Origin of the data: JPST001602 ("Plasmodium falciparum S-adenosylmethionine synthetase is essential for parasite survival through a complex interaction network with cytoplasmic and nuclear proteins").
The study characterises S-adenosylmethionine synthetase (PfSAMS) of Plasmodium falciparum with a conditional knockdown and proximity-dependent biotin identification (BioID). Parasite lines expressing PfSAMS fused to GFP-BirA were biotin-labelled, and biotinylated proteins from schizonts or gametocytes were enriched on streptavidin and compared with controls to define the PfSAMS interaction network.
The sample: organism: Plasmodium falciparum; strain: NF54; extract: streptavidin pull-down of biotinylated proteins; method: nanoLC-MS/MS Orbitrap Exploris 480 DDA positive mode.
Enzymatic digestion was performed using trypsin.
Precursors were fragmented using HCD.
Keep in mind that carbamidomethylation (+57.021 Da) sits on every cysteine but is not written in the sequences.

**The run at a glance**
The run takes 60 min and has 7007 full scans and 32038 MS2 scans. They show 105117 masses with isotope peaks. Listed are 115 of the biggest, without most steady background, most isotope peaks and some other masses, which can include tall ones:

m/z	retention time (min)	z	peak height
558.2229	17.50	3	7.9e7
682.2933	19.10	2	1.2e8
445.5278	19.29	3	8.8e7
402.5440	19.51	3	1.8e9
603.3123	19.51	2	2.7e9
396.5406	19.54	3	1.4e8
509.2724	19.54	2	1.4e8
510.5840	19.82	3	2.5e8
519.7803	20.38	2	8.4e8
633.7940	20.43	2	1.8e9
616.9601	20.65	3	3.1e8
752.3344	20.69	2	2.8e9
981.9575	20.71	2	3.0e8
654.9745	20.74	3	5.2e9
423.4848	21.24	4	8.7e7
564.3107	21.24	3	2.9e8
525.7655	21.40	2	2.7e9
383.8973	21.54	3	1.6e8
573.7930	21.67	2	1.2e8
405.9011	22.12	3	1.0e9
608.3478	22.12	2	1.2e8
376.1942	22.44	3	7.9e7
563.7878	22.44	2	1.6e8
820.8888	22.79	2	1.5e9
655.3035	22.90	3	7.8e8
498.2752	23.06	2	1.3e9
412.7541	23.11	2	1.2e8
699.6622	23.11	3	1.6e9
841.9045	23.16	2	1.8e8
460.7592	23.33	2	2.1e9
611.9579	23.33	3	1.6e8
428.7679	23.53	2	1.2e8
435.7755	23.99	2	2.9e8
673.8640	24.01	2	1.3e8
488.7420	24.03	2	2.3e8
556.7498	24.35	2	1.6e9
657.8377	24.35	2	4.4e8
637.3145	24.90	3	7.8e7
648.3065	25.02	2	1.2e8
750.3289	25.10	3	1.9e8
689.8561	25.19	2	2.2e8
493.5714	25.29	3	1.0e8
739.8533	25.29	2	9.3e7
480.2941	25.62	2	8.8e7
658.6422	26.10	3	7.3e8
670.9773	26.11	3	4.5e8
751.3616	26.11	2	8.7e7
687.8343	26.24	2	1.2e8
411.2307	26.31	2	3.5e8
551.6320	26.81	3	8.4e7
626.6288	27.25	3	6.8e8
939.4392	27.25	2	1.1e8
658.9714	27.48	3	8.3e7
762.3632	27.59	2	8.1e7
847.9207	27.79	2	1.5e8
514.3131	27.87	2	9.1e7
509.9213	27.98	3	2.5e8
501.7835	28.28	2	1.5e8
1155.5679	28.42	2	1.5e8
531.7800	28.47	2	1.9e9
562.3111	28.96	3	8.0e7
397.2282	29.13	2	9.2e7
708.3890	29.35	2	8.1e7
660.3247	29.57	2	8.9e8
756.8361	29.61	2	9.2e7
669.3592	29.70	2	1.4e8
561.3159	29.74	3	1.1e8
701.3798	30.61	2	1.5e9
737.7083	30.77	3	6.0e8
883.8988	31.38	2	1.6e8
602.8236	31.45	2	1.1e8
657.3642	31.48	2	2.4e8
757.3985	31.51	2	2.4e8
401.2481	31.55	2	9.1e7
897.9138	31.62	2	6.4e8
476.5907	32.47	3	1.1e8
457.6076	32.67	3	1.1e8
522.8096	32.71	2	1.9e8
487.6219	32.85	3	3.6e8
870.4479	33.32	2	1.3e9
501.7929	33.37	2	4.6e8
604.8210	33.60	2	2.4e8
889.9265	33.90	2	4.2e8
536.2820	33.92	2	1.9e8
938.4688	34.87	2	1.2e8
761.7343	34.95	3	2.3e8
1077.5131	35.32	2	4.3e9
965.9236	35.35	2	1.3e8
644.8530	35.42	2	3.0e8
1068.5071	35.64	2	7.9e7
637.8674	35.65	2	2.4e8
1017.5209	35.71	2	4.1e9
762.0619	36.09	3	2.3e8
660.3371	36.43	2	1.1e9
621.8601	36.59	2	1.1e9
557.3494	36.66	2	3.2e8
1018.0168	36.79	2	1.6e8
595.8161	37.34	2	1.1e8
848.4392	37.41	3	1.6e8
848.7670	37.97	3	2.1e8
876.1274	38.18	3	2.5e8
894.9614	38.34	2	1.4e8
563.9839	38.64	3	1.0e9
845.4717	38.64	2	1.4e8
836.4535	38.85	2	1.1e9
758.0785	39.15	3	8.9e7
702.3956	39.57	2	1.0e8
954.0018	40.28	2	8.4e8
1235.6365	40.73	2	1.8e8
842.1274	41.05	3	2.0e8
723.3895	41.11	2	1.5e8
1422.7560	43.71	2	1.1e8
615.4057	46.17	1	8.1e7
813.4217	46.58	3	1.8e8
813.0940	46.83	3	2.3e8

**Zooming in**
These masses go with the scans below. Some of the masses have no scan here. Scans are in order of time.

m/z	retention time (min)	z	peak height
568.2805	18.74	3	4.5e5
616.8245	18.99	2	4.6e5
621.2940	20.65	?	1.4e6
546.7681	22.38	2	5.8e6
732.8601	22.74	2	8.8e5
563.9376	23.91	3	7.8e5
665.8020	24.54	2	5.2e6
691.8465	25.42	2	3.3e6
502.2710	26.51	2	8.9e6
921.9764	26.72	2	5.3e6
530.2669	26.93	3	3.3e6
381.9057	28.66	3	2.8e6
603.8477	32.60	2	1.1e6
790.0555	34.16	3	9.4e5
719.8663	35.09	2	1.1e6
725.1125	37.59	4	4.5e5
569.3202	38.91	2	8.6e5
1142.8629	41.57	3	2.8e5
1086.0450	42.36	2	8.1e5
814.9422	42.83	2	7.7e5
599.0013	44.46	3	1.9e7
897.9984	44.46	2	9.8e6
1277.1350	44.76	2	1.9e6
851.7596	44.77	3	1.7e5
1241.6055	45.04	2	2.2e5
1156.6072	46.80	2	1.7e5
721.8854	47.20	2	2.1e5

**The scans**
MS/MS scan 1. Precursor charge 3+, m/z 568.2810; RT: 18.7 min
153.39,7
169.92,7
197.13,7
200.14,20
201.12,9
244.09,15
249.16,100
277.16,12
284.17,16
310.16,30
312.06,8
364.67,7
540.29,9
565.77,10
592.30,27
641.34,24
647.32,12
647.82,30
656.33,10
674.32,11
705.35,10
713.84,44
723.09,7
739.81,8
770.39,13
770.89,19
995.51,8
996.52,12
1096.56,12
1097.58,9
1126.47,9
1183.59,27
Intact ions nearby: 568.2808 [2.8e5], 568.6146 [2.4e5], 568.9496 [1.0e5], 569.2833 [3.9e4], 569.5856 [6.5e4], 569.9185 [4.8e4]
Putative peptide: YLDQSTK[Biotin]TQQHK
Reliability: 90%
Lower-ranked matches: none
Fragment ions:
  249.16 a2
  713.84 y10²⁺
  647.82 y9-NH3²⁺
  592.30 y8²⁺
  1183.59 y8
  641.34 y5
  770.89 y11²⁺ iso1
  284.17 y2
  244.09 internal DQ
  770.39 y11²⁺
  647.32 y9-H2O²⁺
  277.16 b2
  1096.56 y7
  656.33 y9²⁺
  540.29 y4
  995.51 y6

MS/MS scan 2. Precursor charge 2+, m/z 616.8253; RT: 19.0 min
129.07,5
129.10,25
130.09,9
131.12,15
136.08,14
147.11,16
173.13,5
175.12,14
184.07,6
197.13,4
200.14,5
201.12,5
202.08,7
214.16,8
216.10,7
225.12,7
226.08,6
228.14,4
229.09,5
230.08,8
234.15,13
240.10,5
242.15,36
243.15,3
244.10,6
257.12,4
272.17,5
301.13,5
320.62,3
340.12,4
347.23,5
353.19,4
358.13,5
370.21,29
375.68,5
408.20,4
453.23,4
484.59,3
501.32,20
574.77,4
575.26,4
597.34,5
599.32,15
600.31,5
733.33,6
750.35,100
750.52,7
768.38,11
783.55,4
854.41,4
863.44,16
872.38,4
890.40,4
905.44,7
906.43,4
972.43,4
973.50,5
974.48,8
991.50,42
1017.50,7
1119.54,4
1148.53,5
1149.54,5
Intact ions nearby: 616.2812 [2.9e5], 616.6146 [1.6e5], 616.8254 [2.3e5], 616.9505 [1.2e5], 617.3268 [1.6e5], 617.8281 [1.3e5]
Putative peptide: IQQIPNNYSR
Reliability: 99%
Lower-ranked matches: none
Fragment ions:
  750.35 y6
  991.50 y8
  242.15 b2
  370.21 b3
  863.44 y7
  175.12 y1
  136.08 imm Y
  214.16 a2
  225.12 b2-NH3
  733.33 y6-NH3
  375.68 y6²⁺
  229.09 internal NN
  257.12 internal QQ
  353.19 b3-NH3
Further peaks fit a co-eluting peptide: NDQNNINEHYEELSK, 3+, precursor 616.28. Ions: y1 147.11, b2 230.08, y2 234.15, y3 347.23, b3 358.13, y6 768.38, y7 905.44, y9 1148.53

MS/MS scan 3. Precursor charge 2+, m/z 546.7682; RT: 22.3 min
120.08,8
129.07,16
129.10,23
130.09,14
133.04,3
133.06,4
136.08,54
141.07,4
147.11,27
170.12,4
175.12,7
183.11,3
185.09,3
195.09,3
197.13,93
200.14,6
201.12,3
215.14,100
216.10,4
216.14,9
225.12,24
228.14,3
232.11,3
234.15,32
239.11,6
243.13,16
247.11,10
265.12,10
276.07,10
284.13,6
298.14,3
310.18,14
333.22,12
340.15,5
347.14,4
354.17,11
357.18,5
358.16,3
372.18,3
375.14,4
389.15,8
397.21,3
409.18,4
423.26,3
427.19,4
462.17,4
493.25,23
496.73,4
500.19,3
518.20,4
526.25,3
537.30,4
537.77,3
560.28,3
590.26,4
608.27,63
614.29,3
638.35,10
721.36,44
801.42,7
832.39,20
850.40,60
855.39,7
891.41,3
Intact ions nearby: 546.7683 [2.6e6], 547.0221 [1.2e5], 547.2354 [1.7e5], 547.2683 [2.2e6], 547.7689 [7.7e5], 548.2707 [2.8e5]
Putative peptide: EIEIDCVSK
Reliability: 99%
Lower-ranked matches: none
Fragment ions:
  215.14 a2
  608.27 y5
  850.40 y7
  721.36 y6
  234.15 y2
  147.11 y1
  225.12 b2-H2O
  493.25 y4
  129.10 y1-H2O
  832.39 y7-H2O
  243.13 b2
  130.09 y1-NH3
  333.22 y3
  354.17 b3-H2O
  276.07 internal DC
  389.15 internal IDC
  340.15 internal EID-H2O
  375.14 internal DCV
  462.17 internal DCVS
  347.14 internal CVS
  590.26 y5-H2O
  133.04 imm C(cam)
  372.18 b3
  358.16 internal EID
  537.77 prec-H2O²⁺

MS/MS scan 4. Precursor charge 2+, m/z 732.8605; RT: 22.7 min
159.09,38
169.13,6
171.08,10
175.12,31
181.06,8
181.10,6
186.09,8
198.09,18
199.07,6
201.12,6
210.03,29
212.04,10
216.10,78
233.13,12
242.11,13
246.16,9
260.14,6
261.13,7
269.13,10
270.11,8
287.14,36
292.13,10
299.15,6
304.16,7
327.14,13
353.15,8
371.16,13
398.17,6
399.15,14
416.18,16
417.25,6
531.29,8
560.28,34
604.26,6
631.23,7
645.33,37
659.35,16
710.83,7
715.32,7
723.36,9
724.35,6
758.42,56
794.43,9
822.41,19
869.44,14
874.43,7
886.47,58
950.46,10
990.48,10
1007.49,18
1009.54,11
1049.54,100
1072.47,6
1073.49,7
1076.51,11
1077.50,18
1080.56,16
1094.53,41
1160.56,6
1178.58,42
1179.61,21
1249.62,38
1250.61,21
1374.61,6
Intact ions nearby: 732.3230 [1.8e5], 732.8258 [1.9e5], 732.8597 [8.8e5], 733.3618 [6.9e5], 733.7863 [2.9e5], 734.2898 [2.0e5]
Putative peptide: TNAEYQLNNIER
Reliability: 99%
Lower-ranked matches: none
Fragment ions:
  1049.54 y8
  216.10 b2
  886.47 y7
  758.42 y6
  1178.58 y9
  1249.62 y10
  645.33 y5
  287.14 b3
  175.12 y1
  198.09 b2-H2O
  416.18 b4
  869.44 y7-NH3
  399.15 b4-NH3
  269.13 b3-H2O
  292.13 internal YQ
  186.09 internal NA
  531.29 y4
  270.11 b3-NH3
  304.16 y2
  417.25 y3
  724.35 prec-NH3²⁺
  398.17 b4-H2O
  199.07 b2-NH3
  1160.56 y9-H2O

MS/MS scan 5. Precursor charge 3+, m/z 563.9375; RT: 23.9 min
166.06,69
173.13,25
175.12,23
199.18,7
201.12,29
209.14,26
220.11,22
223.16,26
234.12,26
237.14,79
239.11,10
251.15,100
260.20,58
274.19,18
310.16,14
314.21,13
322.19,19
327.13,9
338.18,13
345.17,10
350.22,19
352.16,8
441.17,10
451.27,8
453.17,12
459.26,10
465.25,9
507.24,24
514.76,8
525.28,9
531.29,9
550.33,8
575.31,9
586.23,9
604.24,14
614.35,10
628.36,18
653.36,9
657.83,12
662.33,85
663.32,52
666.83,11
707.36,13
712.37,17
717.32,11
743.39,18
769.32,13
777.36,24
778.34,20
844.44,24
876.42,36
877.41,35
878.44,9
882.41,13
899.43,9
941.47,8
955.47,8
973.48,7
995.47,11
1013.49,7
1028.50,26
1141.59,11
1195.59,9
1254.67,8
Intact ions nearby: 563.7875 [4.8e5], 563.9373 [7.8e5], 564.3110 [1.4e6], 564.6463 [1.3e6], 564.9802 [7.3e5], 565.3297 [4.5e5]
Putative peptide: SDHTYIETDK[Biotin]VR
Reliability: 40%
Lower-ranked matches: other (60%)
Fragment ions:
  844.44 y5
  175.12 y1
  628.36 y3
  274.19 y2
  743.39 y4
  604.24 b5
  717.32 b6
  666.83 y9-H2O²⁺
  441.17 b4
  586.23 b5-H2O
  955.47 y6-H2O
  973.48 y6

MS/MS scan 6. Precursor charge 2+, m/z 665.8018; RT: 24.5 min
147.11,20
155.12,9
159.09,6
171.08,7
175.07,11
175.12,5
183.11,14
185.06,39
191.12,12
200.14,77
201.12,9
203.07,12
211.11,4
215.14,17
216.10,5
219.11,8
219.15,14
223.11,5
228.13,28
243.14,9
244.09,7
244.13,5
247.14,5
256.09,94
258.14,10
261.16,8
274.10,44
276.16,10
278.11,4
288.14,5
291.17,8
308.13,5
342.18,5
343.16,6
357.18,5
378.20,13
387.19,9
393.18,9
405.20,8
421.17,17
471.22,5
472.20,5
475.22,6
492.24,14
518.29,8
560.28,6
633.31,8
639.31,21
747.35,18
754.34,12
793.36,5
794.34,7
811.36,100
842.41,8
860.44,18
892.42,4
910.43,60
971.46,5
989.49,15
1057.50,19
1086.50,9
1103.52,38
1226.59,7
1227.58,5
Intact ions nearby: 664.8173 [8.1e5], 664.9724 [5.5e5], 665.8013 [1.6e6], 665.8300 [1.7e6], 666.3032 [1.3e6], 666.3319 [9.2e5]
Putative peptide: DSAFVGDFNSGSK
Reliability: 99%
Lower-ranked matches: none
Fragment ions:
  811.36 y8
  256.09 b3-H2O
  910.43 y9
  274.10 b3
  185.06 b2-H2O
  639.31 y6
  147.11 y1
  1057.50 y10
  421.17 b4
  492.24 y5
  219.15 internal FV-CO
  378.20 y4
  203.07 b2
  754.34 y7
  191.12 internal AF-CO
  175.07 a2
  219.11 internal AF
  291.17 y3
  794.34 y8-NH3
  475.22 y5-NH3
  793.36 y8-H2O
  247.14 internal FV
  892.42 y9-H2O
Further peaks fit a co-eluting peptide: NLNELNDIEEK, 2+, precursor 665.83. Ions: b2 228.13, y2 276.16, b3 342.18, y3 405.20, b4 471.22, y5 633.31, y6 747.35, y7 860.44, y8 989.49, y9 1103.52

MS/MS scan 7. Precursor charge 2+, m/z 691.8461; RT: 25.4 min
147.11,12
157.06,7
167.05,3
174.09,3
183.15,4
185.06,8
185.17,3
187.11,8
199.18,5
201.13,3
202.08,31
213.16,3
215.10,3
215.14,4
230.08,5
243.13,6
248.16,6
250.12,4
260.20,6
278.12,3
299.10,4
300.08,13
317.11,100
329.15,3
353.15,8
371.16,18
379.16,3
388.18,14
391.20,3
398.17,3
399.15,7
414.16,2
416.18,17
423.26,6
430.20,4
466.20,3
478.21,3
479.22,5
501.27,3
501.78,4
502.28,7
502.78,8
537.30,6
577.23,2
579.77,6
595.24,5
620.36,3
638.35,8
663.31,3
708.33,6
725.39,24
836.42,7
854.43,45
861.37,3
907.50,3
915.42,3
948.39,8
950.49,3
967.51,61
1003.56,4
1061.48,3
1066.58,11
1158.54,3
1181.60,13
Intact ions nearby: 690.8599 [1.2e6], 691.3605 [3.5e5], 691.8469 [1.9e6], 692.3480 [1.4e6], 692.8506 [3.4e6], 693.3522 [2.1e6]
Putative peptide: SNDVIESTNYLK
Reliability: 99%
Lower-ranked matches: none
Fragment ions:
  317.11 b3
  967.51 y8
  854.43 y7
  202.08 b2
  725.39 y6
  416.18 b4
  388.18 a4
  300.08 b3-NH3
  1181.60 y10
  147.11 y1
  1066.58 y9
  187.11 internal DV-CO
  185.06 b2-NH3
  638.35 y5
  836.42 y7-H2O
  399.15 b4-NH3
  423.26 y3
  260.20 y2
  537.30 y4
  243.13 internal IE
  230.08 internal ND
  299.10 b3-H2O
  215.14 internal IE-CO
  398.17 b4-H2O
  329.15 internal NDV
  185.17 internal VI-CO
  174.09 a2
  213.16 internal VI
  215.10 internal DV
  379.16 internal TNY
  950.49 y8-NH3
  391.20 internal NYL

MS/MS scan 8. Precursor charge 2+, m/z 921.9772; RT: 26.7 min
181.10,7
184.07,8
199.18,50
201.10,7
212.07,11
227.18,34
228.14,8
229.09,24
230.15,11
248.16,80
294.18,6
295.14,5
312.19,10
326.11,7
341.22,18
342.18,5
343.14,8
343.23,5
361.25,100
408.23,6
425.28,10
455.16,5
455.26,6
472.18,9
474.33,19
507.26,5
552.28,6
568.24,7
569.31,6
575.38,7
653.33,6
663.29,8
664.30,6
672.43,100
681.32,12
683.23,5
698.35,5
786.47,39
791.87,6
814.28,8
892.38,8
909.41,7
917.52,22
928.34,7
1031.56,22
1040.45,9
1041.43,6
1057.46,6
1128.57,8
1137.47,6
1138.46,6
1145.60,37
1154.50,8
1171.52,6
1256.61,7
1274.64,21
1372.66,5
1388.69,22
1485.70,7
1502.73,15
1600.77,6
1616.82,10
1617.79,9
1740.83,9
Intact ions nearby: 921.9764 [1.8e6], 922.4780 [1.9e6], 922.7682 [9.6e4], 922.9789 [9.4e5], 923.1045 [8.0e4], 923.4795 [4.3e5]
Putative peptide: ILNNNENNMNPTIITK
Reliability: 99%
Lower-ranked matches: none
Fragment ions:
  672.43 y6
  361.25 y3
  248.16 y2
  199.18 a2
  786.47 y7
  1145.60 y10
  227.18 b2
  229.09 internal NN
  917.52 y8
  1388.69 y12
  1031.56 y9
  1274.64 y11
  474.33 y4
  341.22 b3
  1502.73 y13
  681.32 b6-NH3
  230.15 y2-H2O
  425.28 internal PTII
  312.19 internal PTI
  472.18 internal NNNE
  1040.45 b9-NH3
  228.14 internal LN
  1154.50 b10-NH3
  343.14 internal NNN
  1128.57 y10-NH3
  201.10 internal NN-CO
  909.41 b8-NH3
  1485.70 y13-NH3
  575.38 y5
  294.18 internal PTI-H2O
  455.26 b4
  1171.52 b10
  569.31 b5
  552.28 b5-NH3
  342.18 internal LNN
  698.35 b6
  343.23 y3-H2O

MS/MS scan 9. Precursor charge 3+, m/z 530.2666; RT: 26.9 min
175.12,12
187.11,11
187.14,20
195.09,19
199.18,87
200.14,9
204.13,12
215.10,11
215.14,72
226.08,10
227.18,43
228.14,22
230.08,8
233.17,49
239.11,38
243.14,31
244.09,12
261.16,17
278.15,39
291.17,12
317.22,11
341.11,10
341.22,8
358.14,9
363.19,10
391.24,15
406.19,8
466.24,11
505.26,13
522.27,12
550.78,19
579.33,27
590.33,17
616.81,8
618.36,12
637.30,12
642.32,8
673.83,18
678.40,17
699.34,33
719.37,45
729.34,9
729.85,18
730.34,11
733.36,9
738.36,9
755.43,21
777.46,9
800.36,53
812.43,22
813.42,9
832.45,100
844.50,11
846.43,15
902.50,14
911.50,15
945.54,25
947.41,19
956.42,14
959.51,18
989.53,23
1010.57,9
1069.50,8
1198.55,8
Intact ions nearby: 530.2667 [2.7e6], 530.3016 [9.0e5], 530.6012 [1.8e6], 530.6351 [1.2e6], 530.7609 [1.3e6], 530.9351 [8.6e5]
Putative peptide: IENDQSFHNILMK
Reliability: 99%
Lower-ranked matches: none
Fragment ions:
  215.14 a2
  278.15 y2
  243.14 b2
  989.53 y8
  755.43 y6
  550.78 y9-NH3²⁺
  673.83 y11²⁺
  391.24 y3
  902.50 y7
  618.36 y5
  738.36 y12²⁺
  358.14 internal NDQ
  616.81 y10²⁺
  1198.55 b10
  341.22 internal NIL

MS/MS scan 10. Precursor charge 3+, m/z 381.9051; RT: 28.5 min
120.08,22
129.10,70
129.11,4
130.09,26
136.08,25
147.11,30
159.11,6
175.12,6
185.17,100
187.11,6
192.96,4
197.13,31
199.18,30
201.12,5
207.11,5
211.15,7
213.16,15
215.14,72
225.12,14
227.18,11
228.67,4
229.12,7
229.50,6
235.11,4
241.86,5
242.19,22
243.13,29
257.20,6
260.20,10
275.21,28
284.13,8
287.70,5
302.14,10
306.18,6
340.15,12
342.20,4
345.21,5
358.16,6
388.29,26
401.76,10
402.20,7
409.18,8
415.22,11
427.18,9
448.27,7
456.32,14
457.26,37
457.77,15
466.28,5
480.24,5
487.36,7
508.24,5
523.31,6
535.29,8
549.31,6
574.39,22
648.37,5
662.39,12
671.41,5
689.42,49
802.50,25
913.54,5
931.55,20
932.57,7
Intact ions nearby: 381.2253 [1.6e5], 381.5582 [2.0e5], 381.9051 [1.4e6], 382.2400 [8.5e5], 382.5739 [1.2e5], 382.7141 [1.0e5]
Putative peptide: VIELDSVLKK
Reliability: 99%
Lower-ranked matches: none
Fragment ions:
  185.17 a2
  215.14 internal IE-CO
  129.10 y1-H2O
  689.42 y6
  457.26 y8-H2O²⁺
  147.11 y1
  243.13 internal IE
  275.21 y2
  388.29 y3
  130.09 y1-NH3
  802.50 y7
  242.19 internal LK
  574.39 y5
  931.55 y8
  213.16 b2
  225.12 internal IE-H2O
  340.15 internal ELD-H2O
  401.76 y7²⁺
  302.14 internal DSV
  284.13 internal DSV-H2O
  487.36 y4
  229.12 internal LD
  187.11 internal SV
  358.16 internal ELD
  159.11 internal SV-CO
  257.20 y2-H2O
  466.28 y8²⁺
  345.21 y6²⁺
  913.54 y8-H2O
  201.12 internal LD-CO
  671.41 y6-H2O
  287.70 y5²⁺
  342.20 b3

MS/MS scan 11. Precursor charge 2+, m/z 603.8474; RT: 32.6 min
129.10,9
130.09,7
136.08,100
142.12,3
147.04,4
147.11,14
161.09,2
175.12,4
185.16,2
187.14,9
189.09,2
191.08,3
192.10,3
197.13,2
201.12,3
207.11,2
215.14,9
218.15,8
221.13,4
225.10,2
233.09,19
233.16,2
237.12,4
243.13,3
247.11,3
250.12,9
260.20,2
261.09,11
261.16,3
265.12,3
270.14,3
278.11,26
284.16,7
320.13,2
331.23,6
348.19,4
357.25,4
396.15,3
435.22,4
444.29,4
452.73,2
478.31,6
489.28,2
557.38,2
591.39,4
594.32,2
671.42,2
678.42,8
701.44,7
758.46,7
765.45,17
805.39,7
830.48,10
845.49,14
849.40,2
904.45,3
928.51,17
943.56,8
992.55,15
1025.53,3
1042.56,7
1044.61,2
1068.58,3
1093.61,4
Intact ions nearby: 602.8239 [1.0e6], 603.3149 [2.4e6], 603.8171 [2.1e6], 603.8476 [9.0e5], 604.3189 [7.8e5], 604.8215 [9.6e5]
Putative peptide: LTFSSNIIGVR
Reliability: 99%
Lower-ranked matches: none
Fragment ions:
  992.55 y9
  845.49 y8
  187.14 a2
  215.14 b2
  758.46 y7
  444.29 y4
  1093.61 y10
  175.12 y1
  197.13 b2-H2O
  671.42 y6
  557.38 y5

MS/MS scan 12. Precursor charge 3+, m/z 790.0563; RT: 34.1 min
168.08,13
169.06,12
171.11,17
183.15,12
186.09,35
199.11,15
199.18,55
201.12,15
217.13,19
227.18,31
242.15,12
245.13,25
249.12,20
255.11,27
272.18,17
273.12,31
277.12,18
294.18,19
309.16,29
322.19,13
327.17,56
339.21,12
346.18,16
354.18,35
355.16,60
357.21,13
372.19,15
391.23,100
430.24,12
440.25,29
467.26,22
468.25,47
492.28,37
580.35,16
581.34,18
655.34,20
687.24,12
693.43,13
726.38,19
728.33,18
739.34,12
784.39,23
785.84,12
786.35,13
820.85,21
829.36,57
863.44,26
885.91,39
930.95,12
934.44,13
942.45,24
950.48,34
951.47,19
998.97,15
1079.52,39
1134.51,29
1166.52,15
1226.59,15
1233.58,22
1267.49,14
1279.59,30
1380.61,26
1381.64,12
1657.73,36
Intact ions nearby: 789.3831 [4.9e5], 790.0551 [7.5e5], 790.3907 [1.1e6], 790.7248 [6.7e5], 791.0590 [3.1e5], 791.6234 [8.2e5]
Putative peptide: QGSVILISDDNFESHAYTPFK
Reliability: 99%
Lower-ranked matches: none
Fragment ions:
  391.23 y3
  355.16 b4-NH3
  829.36 y14²⁺
  199.18 internal IL-CO
  468.25 b5-NH3
  885.91 y15²⁺
  1079.52 y9
  492.28 y4
  1657.73 y14
  354.18 b4-H2O
  186.09 b2
  950.48 y8
  273.12 b3
  227.18 internal IL
  255.11 b3-H2O
  863.44 y7
  245.13 internal PF
  942.45 y16²⁺
  467.26 b5-H2O
  820.85 y14-NH3²⁺
  249.12 internal FE-CO
  655.34 y5
  726.38 y6
  217.13 internal PF-CO
  294.18 y2
  728.33 y12²⁺
  277.12 internal FE
  171.11 internal TP-CO
  346.18 internal TPF
  580.35 b6-H2O
  199.11 internal TP
  1226.59 y10
  372.19 b4
  201.12 internal IS
  693.43 b7-H2O
  786.35 y13²⁺ iso1
  357.21 internal GSVI
  168.08 b2-H2O
  169.06 b2-NH3
  785.84 y13²⁺

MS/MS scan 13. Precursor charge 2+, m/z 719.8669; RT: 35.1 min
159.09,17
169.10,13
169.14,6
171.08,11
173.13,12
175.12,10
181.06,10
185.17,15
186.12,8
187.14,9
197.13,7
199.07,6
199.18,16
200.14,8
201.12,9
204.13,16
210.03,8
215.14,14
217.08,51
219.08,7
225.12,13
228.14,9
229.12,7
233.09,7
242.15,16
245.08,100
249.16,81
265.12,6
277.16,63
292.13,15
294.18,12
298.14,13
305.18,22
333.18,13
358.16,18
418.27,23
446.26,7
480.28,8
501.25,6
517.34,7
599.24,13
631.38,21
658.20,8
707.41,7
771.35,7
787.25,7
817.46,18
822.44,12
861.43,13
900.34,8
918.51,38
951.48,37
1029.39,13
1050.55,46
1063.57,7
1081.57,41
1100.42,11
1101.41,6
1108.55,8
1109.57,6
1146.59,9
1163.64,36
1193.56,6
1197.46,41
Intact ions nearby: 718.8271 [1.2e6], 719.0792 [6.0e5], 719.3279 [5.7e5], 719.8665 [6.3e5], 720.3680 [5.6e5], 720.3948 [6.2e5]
Putative peptide: DEIYTWNVLTGK
Reliability: 99%
Lower-ranked matches: none
Fragment ions:
  245.08 b2
  217.08 a2
  1081.57 y9
  918.51 y8
  418.27 y4
  305.18 y3
  631.38 y6
  358.16 b3
  817.46 y7
  159.09 imm W
  204.13 y2
  186.12 y2-H2O
  1063.57 y9-H2O
  517.34 y5
  501.25 internal TWNV

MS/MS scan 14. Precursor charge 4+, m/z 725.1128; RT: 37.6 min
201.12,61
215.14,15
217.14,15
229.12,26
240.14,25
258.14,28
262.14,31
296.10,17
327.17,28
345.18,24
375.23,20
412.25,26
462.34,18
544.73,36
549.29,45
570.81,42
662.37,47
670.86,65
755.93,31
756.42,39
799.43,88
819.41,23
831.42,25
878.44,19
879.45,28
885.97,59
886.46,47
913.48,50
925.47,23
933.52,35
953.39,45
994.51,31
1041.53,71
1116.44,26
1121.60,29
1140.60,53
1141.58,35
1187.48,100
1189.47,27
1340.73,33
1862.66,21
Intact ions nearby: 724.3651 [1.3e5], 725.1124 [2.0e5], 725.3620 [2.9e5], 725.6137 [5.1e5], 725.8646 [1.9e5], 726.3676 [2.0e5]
Putative peptide: IDYYHTCYALSGLSLVQNHLSSLDK
Reliability: 99%
Lower-ranked matches: none
Fragment ions:
  1187.48 b9
  799.43 y7
  1041.53 y9
  670.86 y12²⁺
  201.12 a2
  1140.60 y10
  913.48 y8
  662.37 y6
  549.29 y5
  953.39 b7
  570.81 y10²⁺
  1340.73 y12
  262.14 y2
  258.14 internal LSG
  879.45 b23³⁺
  1116.44 b8
  229.12 b2
  240.14 internal LSG-H2O
  345.18 internal SGLS
  375.23 y3

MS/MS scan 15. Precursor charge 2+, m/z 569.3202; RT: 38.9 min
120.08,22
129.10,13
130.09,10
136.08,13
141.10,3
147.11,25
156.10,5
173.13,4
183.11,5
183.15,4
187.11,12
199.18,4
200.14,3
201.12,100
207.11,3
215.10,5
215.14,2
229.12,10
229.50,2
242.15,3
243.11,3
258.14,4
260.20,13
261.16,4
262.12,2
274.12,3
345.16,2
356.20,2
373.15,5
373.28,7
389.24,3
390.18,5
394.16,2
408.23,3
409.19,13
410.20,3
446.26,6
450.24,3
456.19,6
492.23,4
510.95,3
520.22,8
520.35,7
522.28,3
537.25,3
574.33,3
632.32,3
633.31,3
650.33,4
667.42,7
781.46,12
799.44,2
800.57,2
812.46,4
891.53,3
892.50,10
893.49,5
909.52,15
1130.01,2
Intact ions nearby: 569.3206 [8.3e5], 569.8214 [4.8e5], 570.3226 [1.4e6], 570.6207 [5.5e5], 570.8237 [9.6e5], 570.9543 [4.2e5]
Putative peptide: DIQNFFIIK
Reliability: 99%
Lower-ranked matches: none
Fragment ions:
  201.12 a2
  147.11 y1
  120.08 imm F
  909.52 y7
  260.20 y2
  129.10 y1-H2O
  409.19 internal NFF
  781.46 y6
  892.50 y7-NH3
  229.12 b2
  130.09 y1-NH3
  667.42 y5
  373.28 y3
  520.35 y4
  390.18 internal QNF
  261.16 internal FI
  522.28 internal NFFI
  537.25 internal QNFF
  242.15 internal IQ
  243.11 internal QN
  408.23 internal FFI
  262.12 internal NF

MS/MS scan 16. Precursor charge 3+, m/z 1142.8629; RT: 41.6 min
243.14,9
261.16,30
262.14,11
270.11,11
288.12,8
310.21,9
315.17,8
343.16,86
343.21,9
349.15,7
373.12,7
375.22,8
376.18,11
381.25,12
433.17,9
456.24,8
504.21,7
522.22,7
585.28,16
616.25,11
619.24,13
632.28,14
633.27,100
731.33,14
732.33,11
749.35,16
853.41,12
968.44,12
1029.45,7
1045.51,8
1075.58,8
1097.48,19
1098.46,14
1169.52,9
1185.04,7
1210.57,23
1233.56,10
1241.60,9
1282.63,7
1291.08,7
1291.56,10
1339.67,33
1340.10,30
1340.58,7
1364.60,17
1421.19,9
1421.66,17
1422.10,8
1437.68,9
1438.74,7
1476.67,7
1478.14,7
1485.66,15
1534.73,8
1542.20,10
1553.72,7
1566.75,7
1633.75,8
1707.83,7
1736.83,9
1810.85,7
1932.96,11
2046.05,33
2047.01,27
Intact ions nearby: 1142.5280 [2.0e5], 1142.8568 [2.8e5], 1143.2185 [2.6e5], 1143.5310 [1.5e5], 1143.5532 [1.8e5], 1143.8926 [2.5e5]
Putative peptide: NDLIELFDESYNYDKENILEDNSNYLDK as its M+1 isotope
Reliability: 99%
Lower-ranked matches: none
Fragment ions:
  343.16 b3
  1210.57 y10
  1097.48 y9
  1364.60 y22²⁺
  585.28 b5
  1485.66 y24²⁺
  853.41 y7
  968.44 y8
  262.14 y2
  1233.56 y20²⁺
  1542.20 y25²⁺
  1437.68 y12
  375.22 y3
  456.24 b4
  315.17 a3
  1566.75 y13
  1291.08 y21²⁺
  1476.67 y24-H2O²⁺

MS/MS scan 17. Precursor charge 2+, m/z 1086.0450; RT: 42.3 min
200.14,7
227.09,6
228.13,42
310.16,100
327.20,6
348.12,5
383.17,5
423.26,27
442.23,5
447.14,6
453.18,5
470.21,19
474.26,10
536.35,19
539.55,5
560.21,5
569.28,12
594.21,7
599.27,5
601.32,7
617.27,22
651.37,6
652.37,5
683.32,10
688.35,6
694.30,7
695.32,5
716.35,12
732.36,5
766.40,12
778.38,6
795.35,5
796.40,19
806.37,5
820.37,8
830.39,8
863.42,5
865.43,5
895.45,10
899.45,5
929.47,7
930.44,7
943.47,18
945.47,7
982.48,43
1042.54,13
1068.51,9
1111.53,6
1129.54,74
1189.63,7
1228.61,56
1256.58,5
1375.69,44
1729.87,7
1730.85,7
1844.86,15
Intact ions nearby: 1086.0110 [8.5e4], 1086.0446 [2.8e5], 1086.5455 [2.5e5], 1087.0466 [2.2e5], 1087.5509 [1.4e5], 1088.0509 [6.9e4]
Putative peptide: INVDK[Biotin]FVFSEDDILYK
Reliability: 90%
Lower-ranked matches: none
Fragment ions:
  1129.54 y9
  1228.61 y10
  1375.69 y11
  982.48 y8
  228.13 b2
  423.26 y3
  617.27 internal DK[Biotin]F
  536.35 y4
  796.40 b5
  470.21 internal DK[Biotin]
  943.47 b6
  1844.86 y13
  1042.54 b7
  766.40 y6
  569.28 internal VDK[Biotin]
  716.35 internal VDK[Biotin]F
  683.32 internal NVDK[Biotin]
  895.45 y7
  601.32 internal K[Biotin]FV
  200.14 a2
  1729.87 y12
  688.35 y11²⁺
  1111.53 y9-H2O
  651.37 y5
  327.20 b3
  447.14 internal SEDD
  865.43 y12²⁺
  442.23 b4

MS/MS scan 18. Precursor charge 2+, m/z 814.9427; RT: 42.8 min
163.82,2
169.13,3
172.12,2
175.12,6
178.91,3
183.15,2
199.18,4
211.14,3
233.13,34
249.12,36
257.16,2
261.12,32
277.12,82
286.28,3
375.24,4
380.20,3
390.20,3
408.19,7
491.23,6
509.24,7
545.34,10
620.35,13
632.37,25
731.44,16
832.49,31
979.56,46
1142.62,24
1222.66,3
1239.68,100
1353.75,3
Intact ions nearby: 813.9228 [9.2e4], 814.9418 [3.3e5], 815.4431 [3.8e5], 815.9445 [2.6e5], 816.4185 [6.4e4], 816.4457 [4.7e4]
Putative peptide: FEIPYFTVSGITVR
Reliability: 99%
Lower-ranked matches: none
Fragment ions:
  1239.68 y11
  277.12 b2
  979.56 y9
  249.12 a2
  233.13 internal PY-CO
  261.12 internal PY
  832.49 y8
  632.37 y6
  1142.62 y10
  731.44 y7
  620.35 y11²⁺
  545.34 y5
  408.19 internal PYF
  509.24 internal PYFT
  175.12 y1
  375.24 y3
  211.14 internal IP
  390.20 b3
  257.16 y2-NH3
  183.15 internal IP-CO

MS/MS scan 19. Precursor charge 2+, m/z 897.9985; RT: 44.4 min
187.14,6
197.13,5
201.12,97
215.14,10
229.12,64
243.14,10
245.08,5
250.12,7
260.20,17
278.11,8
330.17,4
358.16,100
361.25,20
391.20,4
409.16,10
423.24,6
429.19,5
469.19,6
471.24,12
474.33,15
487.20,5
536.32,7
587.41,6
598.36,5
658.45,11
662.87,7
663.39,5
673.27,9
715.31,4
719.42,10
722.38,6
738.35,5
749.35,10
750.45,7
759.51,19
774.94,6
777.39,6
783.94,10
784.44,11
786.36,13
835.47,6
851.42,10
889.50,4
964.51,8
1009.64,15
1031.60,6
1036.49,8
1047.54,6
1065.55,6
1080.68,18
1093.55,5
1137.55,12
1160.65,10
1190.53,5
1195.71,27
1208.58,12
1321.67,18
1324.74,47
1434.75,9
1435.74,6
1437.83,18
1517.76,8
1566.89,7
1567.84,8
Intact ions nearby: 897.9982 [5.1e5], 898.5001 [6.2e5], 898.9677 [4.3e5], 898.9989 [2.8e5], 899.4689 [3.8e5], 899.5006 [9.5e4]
Putative peptide: DIEIEDAIHTAILTLK
Reliability: 90%
Lower-ranked matches: DLELEDAIHTAILTLK (5%)
Leucine and isoleucine cannot be told apart here.
Fragment ions (first sequence):
  358.16 b3
  201.12 a2
  229.12 b2
  1324.74 y12
  1195.71 y11
  361.25 y3
  759.51 y7
  1080.68 y10
  1437.83 y13
  1321.67 b12
  260.20 y2
  1009.64 y9
  474.33 y4
  786.36 b7
  471.24 b4
  1208.58 b11
  1137.55 b10
  784.44 y14²⁺ iso1
  658.45 y6
  215.14 internal LT
  783.94 y14²⁺
  719.42 y13²⁺
  243.14 internal IE
  1434.75 b13
  1517.76 b14-H2O
  1036.49 b9
  662.87 y12²⁺
  1566.89 y14
  587.41 y5
  774.94 y14-H2O²⁺
  423.24 internal AIHT
  187.14 internal LT-CO
  197.13 internal LT-H2O
  598.36 y11²⁺
  245.08 internal ED
  487.20 internal EIED
  715.31 b6
  330.17 a3

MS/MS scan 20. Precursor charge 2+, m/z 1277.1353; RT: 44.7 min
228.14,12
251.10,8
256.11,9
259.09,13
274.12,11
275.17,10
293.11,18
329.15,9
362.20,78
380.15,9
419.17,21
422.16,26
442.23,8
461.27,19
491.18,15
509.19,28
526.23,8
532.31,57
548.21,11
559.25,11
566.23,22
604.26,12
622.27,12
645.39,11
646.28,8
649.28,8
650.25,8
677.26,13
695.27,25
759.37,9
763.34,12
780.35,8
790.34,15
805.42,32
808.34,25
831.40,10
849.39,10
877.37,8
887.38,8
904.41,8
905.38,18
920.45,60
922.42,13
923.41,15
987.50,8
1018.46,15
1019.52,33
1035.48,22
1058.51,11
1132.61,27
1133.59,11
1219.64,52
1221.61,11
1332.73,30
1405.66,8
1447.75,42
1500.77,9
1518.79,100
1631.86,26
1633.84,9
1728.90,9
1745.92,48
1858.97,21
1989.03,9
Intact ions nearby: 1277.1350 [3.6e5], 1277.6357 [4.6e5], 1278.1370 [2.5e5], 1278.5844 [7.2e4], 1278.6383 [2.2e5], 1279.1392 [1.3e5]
Putative peptide: WSYEEINIADLSLVDCIAVSQK
Reliability: 99%
Lower-ranked matches: none
Fragment ions:
  1518.79 y14
  362.20 y3
  920.45 y8
  532.31 y5
  1219.64 y11
  1745.92 y16
  1447.75 y13
  1019.52 y9
  805.42 y7
  1332.73 y12
  509.19 internal SYEE
  1132.61 y10
  1631.86 y15
  422.16 internal YEE
  695.27 b5
  808.34 b6
  1035.48 b8
  566.23 b4
  1858.97 y17
  419.17 b3-H2O
  461.27 y4
  905.38 b7-NH3
  293.11 internal YE
  1018.46 b8-NH3
  790.34 b6-H2O
  677.26 b5-H2O
  259.09 internal EE
  228.14 internal IN
  645.39 y6
  548.21 b4-H2O
  274.12 b2
  275.17 y2
  380.15 internal SYE
  1500.77 y14-H2O
  1633.84 b14
  1728.90 y16-NH3
  256.11 b2-H2O
  251.10 internal SY

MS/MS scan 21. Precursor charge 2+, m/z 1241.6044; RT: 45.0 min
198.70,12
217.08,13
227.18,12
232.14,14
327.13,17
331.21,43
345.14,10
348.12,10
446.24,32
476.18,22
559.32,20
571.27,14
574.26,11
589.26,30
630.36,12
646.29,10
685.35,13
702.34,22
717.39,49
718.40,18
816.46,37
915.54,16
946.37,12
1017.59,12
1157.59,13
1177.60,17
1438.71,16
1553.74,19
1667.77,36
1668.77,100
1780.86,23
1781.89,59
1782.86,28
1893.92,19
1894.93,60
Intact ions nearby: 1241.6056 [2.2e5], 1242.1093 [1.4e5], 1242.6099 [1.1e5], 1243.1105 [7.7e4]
Putative peptide: GASEMILIDDNFCTVVSAIDVGR
Reliability: 99%
Lower-ranked matches: none
Fragment ions:
  717.39 y7
  331.21 y3
  816.46 y8
  1667.77 y15
  446.24 y4
  589.26 b6
  1780.86 y16
  702.34 b7
  476.18 b5
  559.32 y5
  1893.92 y17
  327.13 b4-H2O
  915.54 y9
  232.14 y2
  571.27 b6-H2O
  217.08 internal SE
  630.36 y6
  227.18 internal IL
  345.14 b4

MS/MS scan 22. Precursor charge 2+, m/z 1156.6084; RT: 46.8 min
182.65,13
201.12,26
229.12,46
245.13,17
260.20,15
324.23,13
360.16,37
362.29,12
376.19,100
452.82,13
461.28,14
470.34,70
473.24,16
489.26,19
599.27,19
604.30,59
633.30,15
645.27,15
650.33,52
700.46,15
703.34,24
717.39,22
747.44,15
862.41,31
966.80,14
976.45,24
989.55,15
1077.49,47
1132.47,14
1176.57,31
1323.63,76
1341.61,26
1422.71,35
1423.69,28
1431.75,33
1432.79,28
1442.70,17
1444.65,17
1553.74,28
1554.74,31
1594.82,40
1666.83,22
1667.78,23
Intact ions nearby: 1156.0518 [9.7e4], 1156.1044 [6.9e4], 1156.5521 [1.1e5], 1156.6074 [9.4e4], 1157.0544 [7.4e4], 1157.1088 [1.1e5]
Putative peptide: DIFLDIYSNLQNQYNPLLK as its M+1 isotope
Reliability: 99%
Lower-ranked matches: none
Fragment ions:
  376.19 b3
  470.34 y4
  604.30 b5
  229.12 b2
  1594.82 y13
  1431.75 y12
  201.12 a2
  717.39 b6
  489.26 b4
  260.20 y2
  989.55 y8
  747.44 y6
  461.28 a4
  324.23 internal PLL

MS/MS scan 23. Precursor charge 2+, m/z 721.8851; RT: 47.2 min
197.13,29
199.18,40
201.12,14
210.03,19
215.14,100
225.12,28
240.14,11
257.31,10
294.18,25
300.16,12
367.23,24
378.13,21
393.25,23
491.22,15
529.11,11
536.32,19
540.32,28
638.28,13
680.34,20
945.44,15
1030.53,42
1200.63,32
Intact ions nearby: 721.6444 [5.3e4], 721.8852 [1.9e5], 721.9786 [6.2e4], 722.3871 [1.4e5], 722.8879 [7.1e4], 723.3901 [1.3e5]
Putative peptide: EIGIDDFIFVFK
Reliability: 98%
Lower-ranked matches: none
Fragment ions:
  215.14 a2
  1030.53 y8
  1200.63 y10
  225.12 b2-H2O
  540.32 y4
  294.18 y2
  393.25 y3
  378.13 internal DDF
  491.22 internal IDDF
  300.16 b3

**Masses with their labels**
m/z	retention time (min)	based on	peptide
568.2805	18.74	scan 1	YLDQSTK[Biotin]TQQHK
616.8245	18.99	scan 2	IQQIPNNYSR
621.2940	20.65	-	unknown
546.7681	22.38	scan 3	EIEIDCVSK
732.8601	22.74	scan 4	TNAEYQLNNIER
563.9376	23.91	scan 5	SDHTYIETDK[Biotin]VR (only a guess)
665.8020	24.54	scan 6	DSAFVGDFNSGSK
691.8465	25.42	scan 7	SNDVIESTNYLK
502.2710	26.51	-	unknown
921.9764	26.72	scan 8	ILNNNENNMNPTIITK
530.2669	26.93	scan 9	IENDQSFHNILMK
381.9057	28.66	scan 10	VIELDSVLKK
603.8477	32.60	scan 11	LTFSSNIIGVR
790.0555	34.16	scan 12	QGSVILISDDNFESHAYTPFK
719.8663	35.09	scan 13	DEIYTWNVLTGK
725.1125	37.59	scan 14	IDYYHTCYALSGLSLVQNHLSSLDK
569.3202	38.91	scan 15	DIQNFFIIK
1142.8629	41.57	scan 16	NDLIELFDESYNYDKENILEDNSNYLDK as its M+1 isotope
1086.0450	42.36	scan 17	INVDK[Biotin]FVFSEDDILYK
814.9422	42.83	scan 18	FEIPYFTVSGITVR
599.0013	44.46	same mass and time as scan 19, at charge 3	DIEIEDAIHTAILTLK
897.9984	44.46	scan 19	DIEIEDAIHTAILTLK
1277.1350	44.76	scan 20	WSYEEINIADLSLVDCIAVSQK
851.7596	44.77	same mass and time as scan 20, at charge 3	WSYEEINIADLSLVDCIAVSQK
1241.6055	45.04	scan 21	GASEMILIDDNFCTVVSAIDVGR
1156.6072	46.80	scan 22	DIFLDIYSNLQNQYNPLLK as its M+1 isotope
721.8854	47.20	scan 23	EIGIDDFIFVFK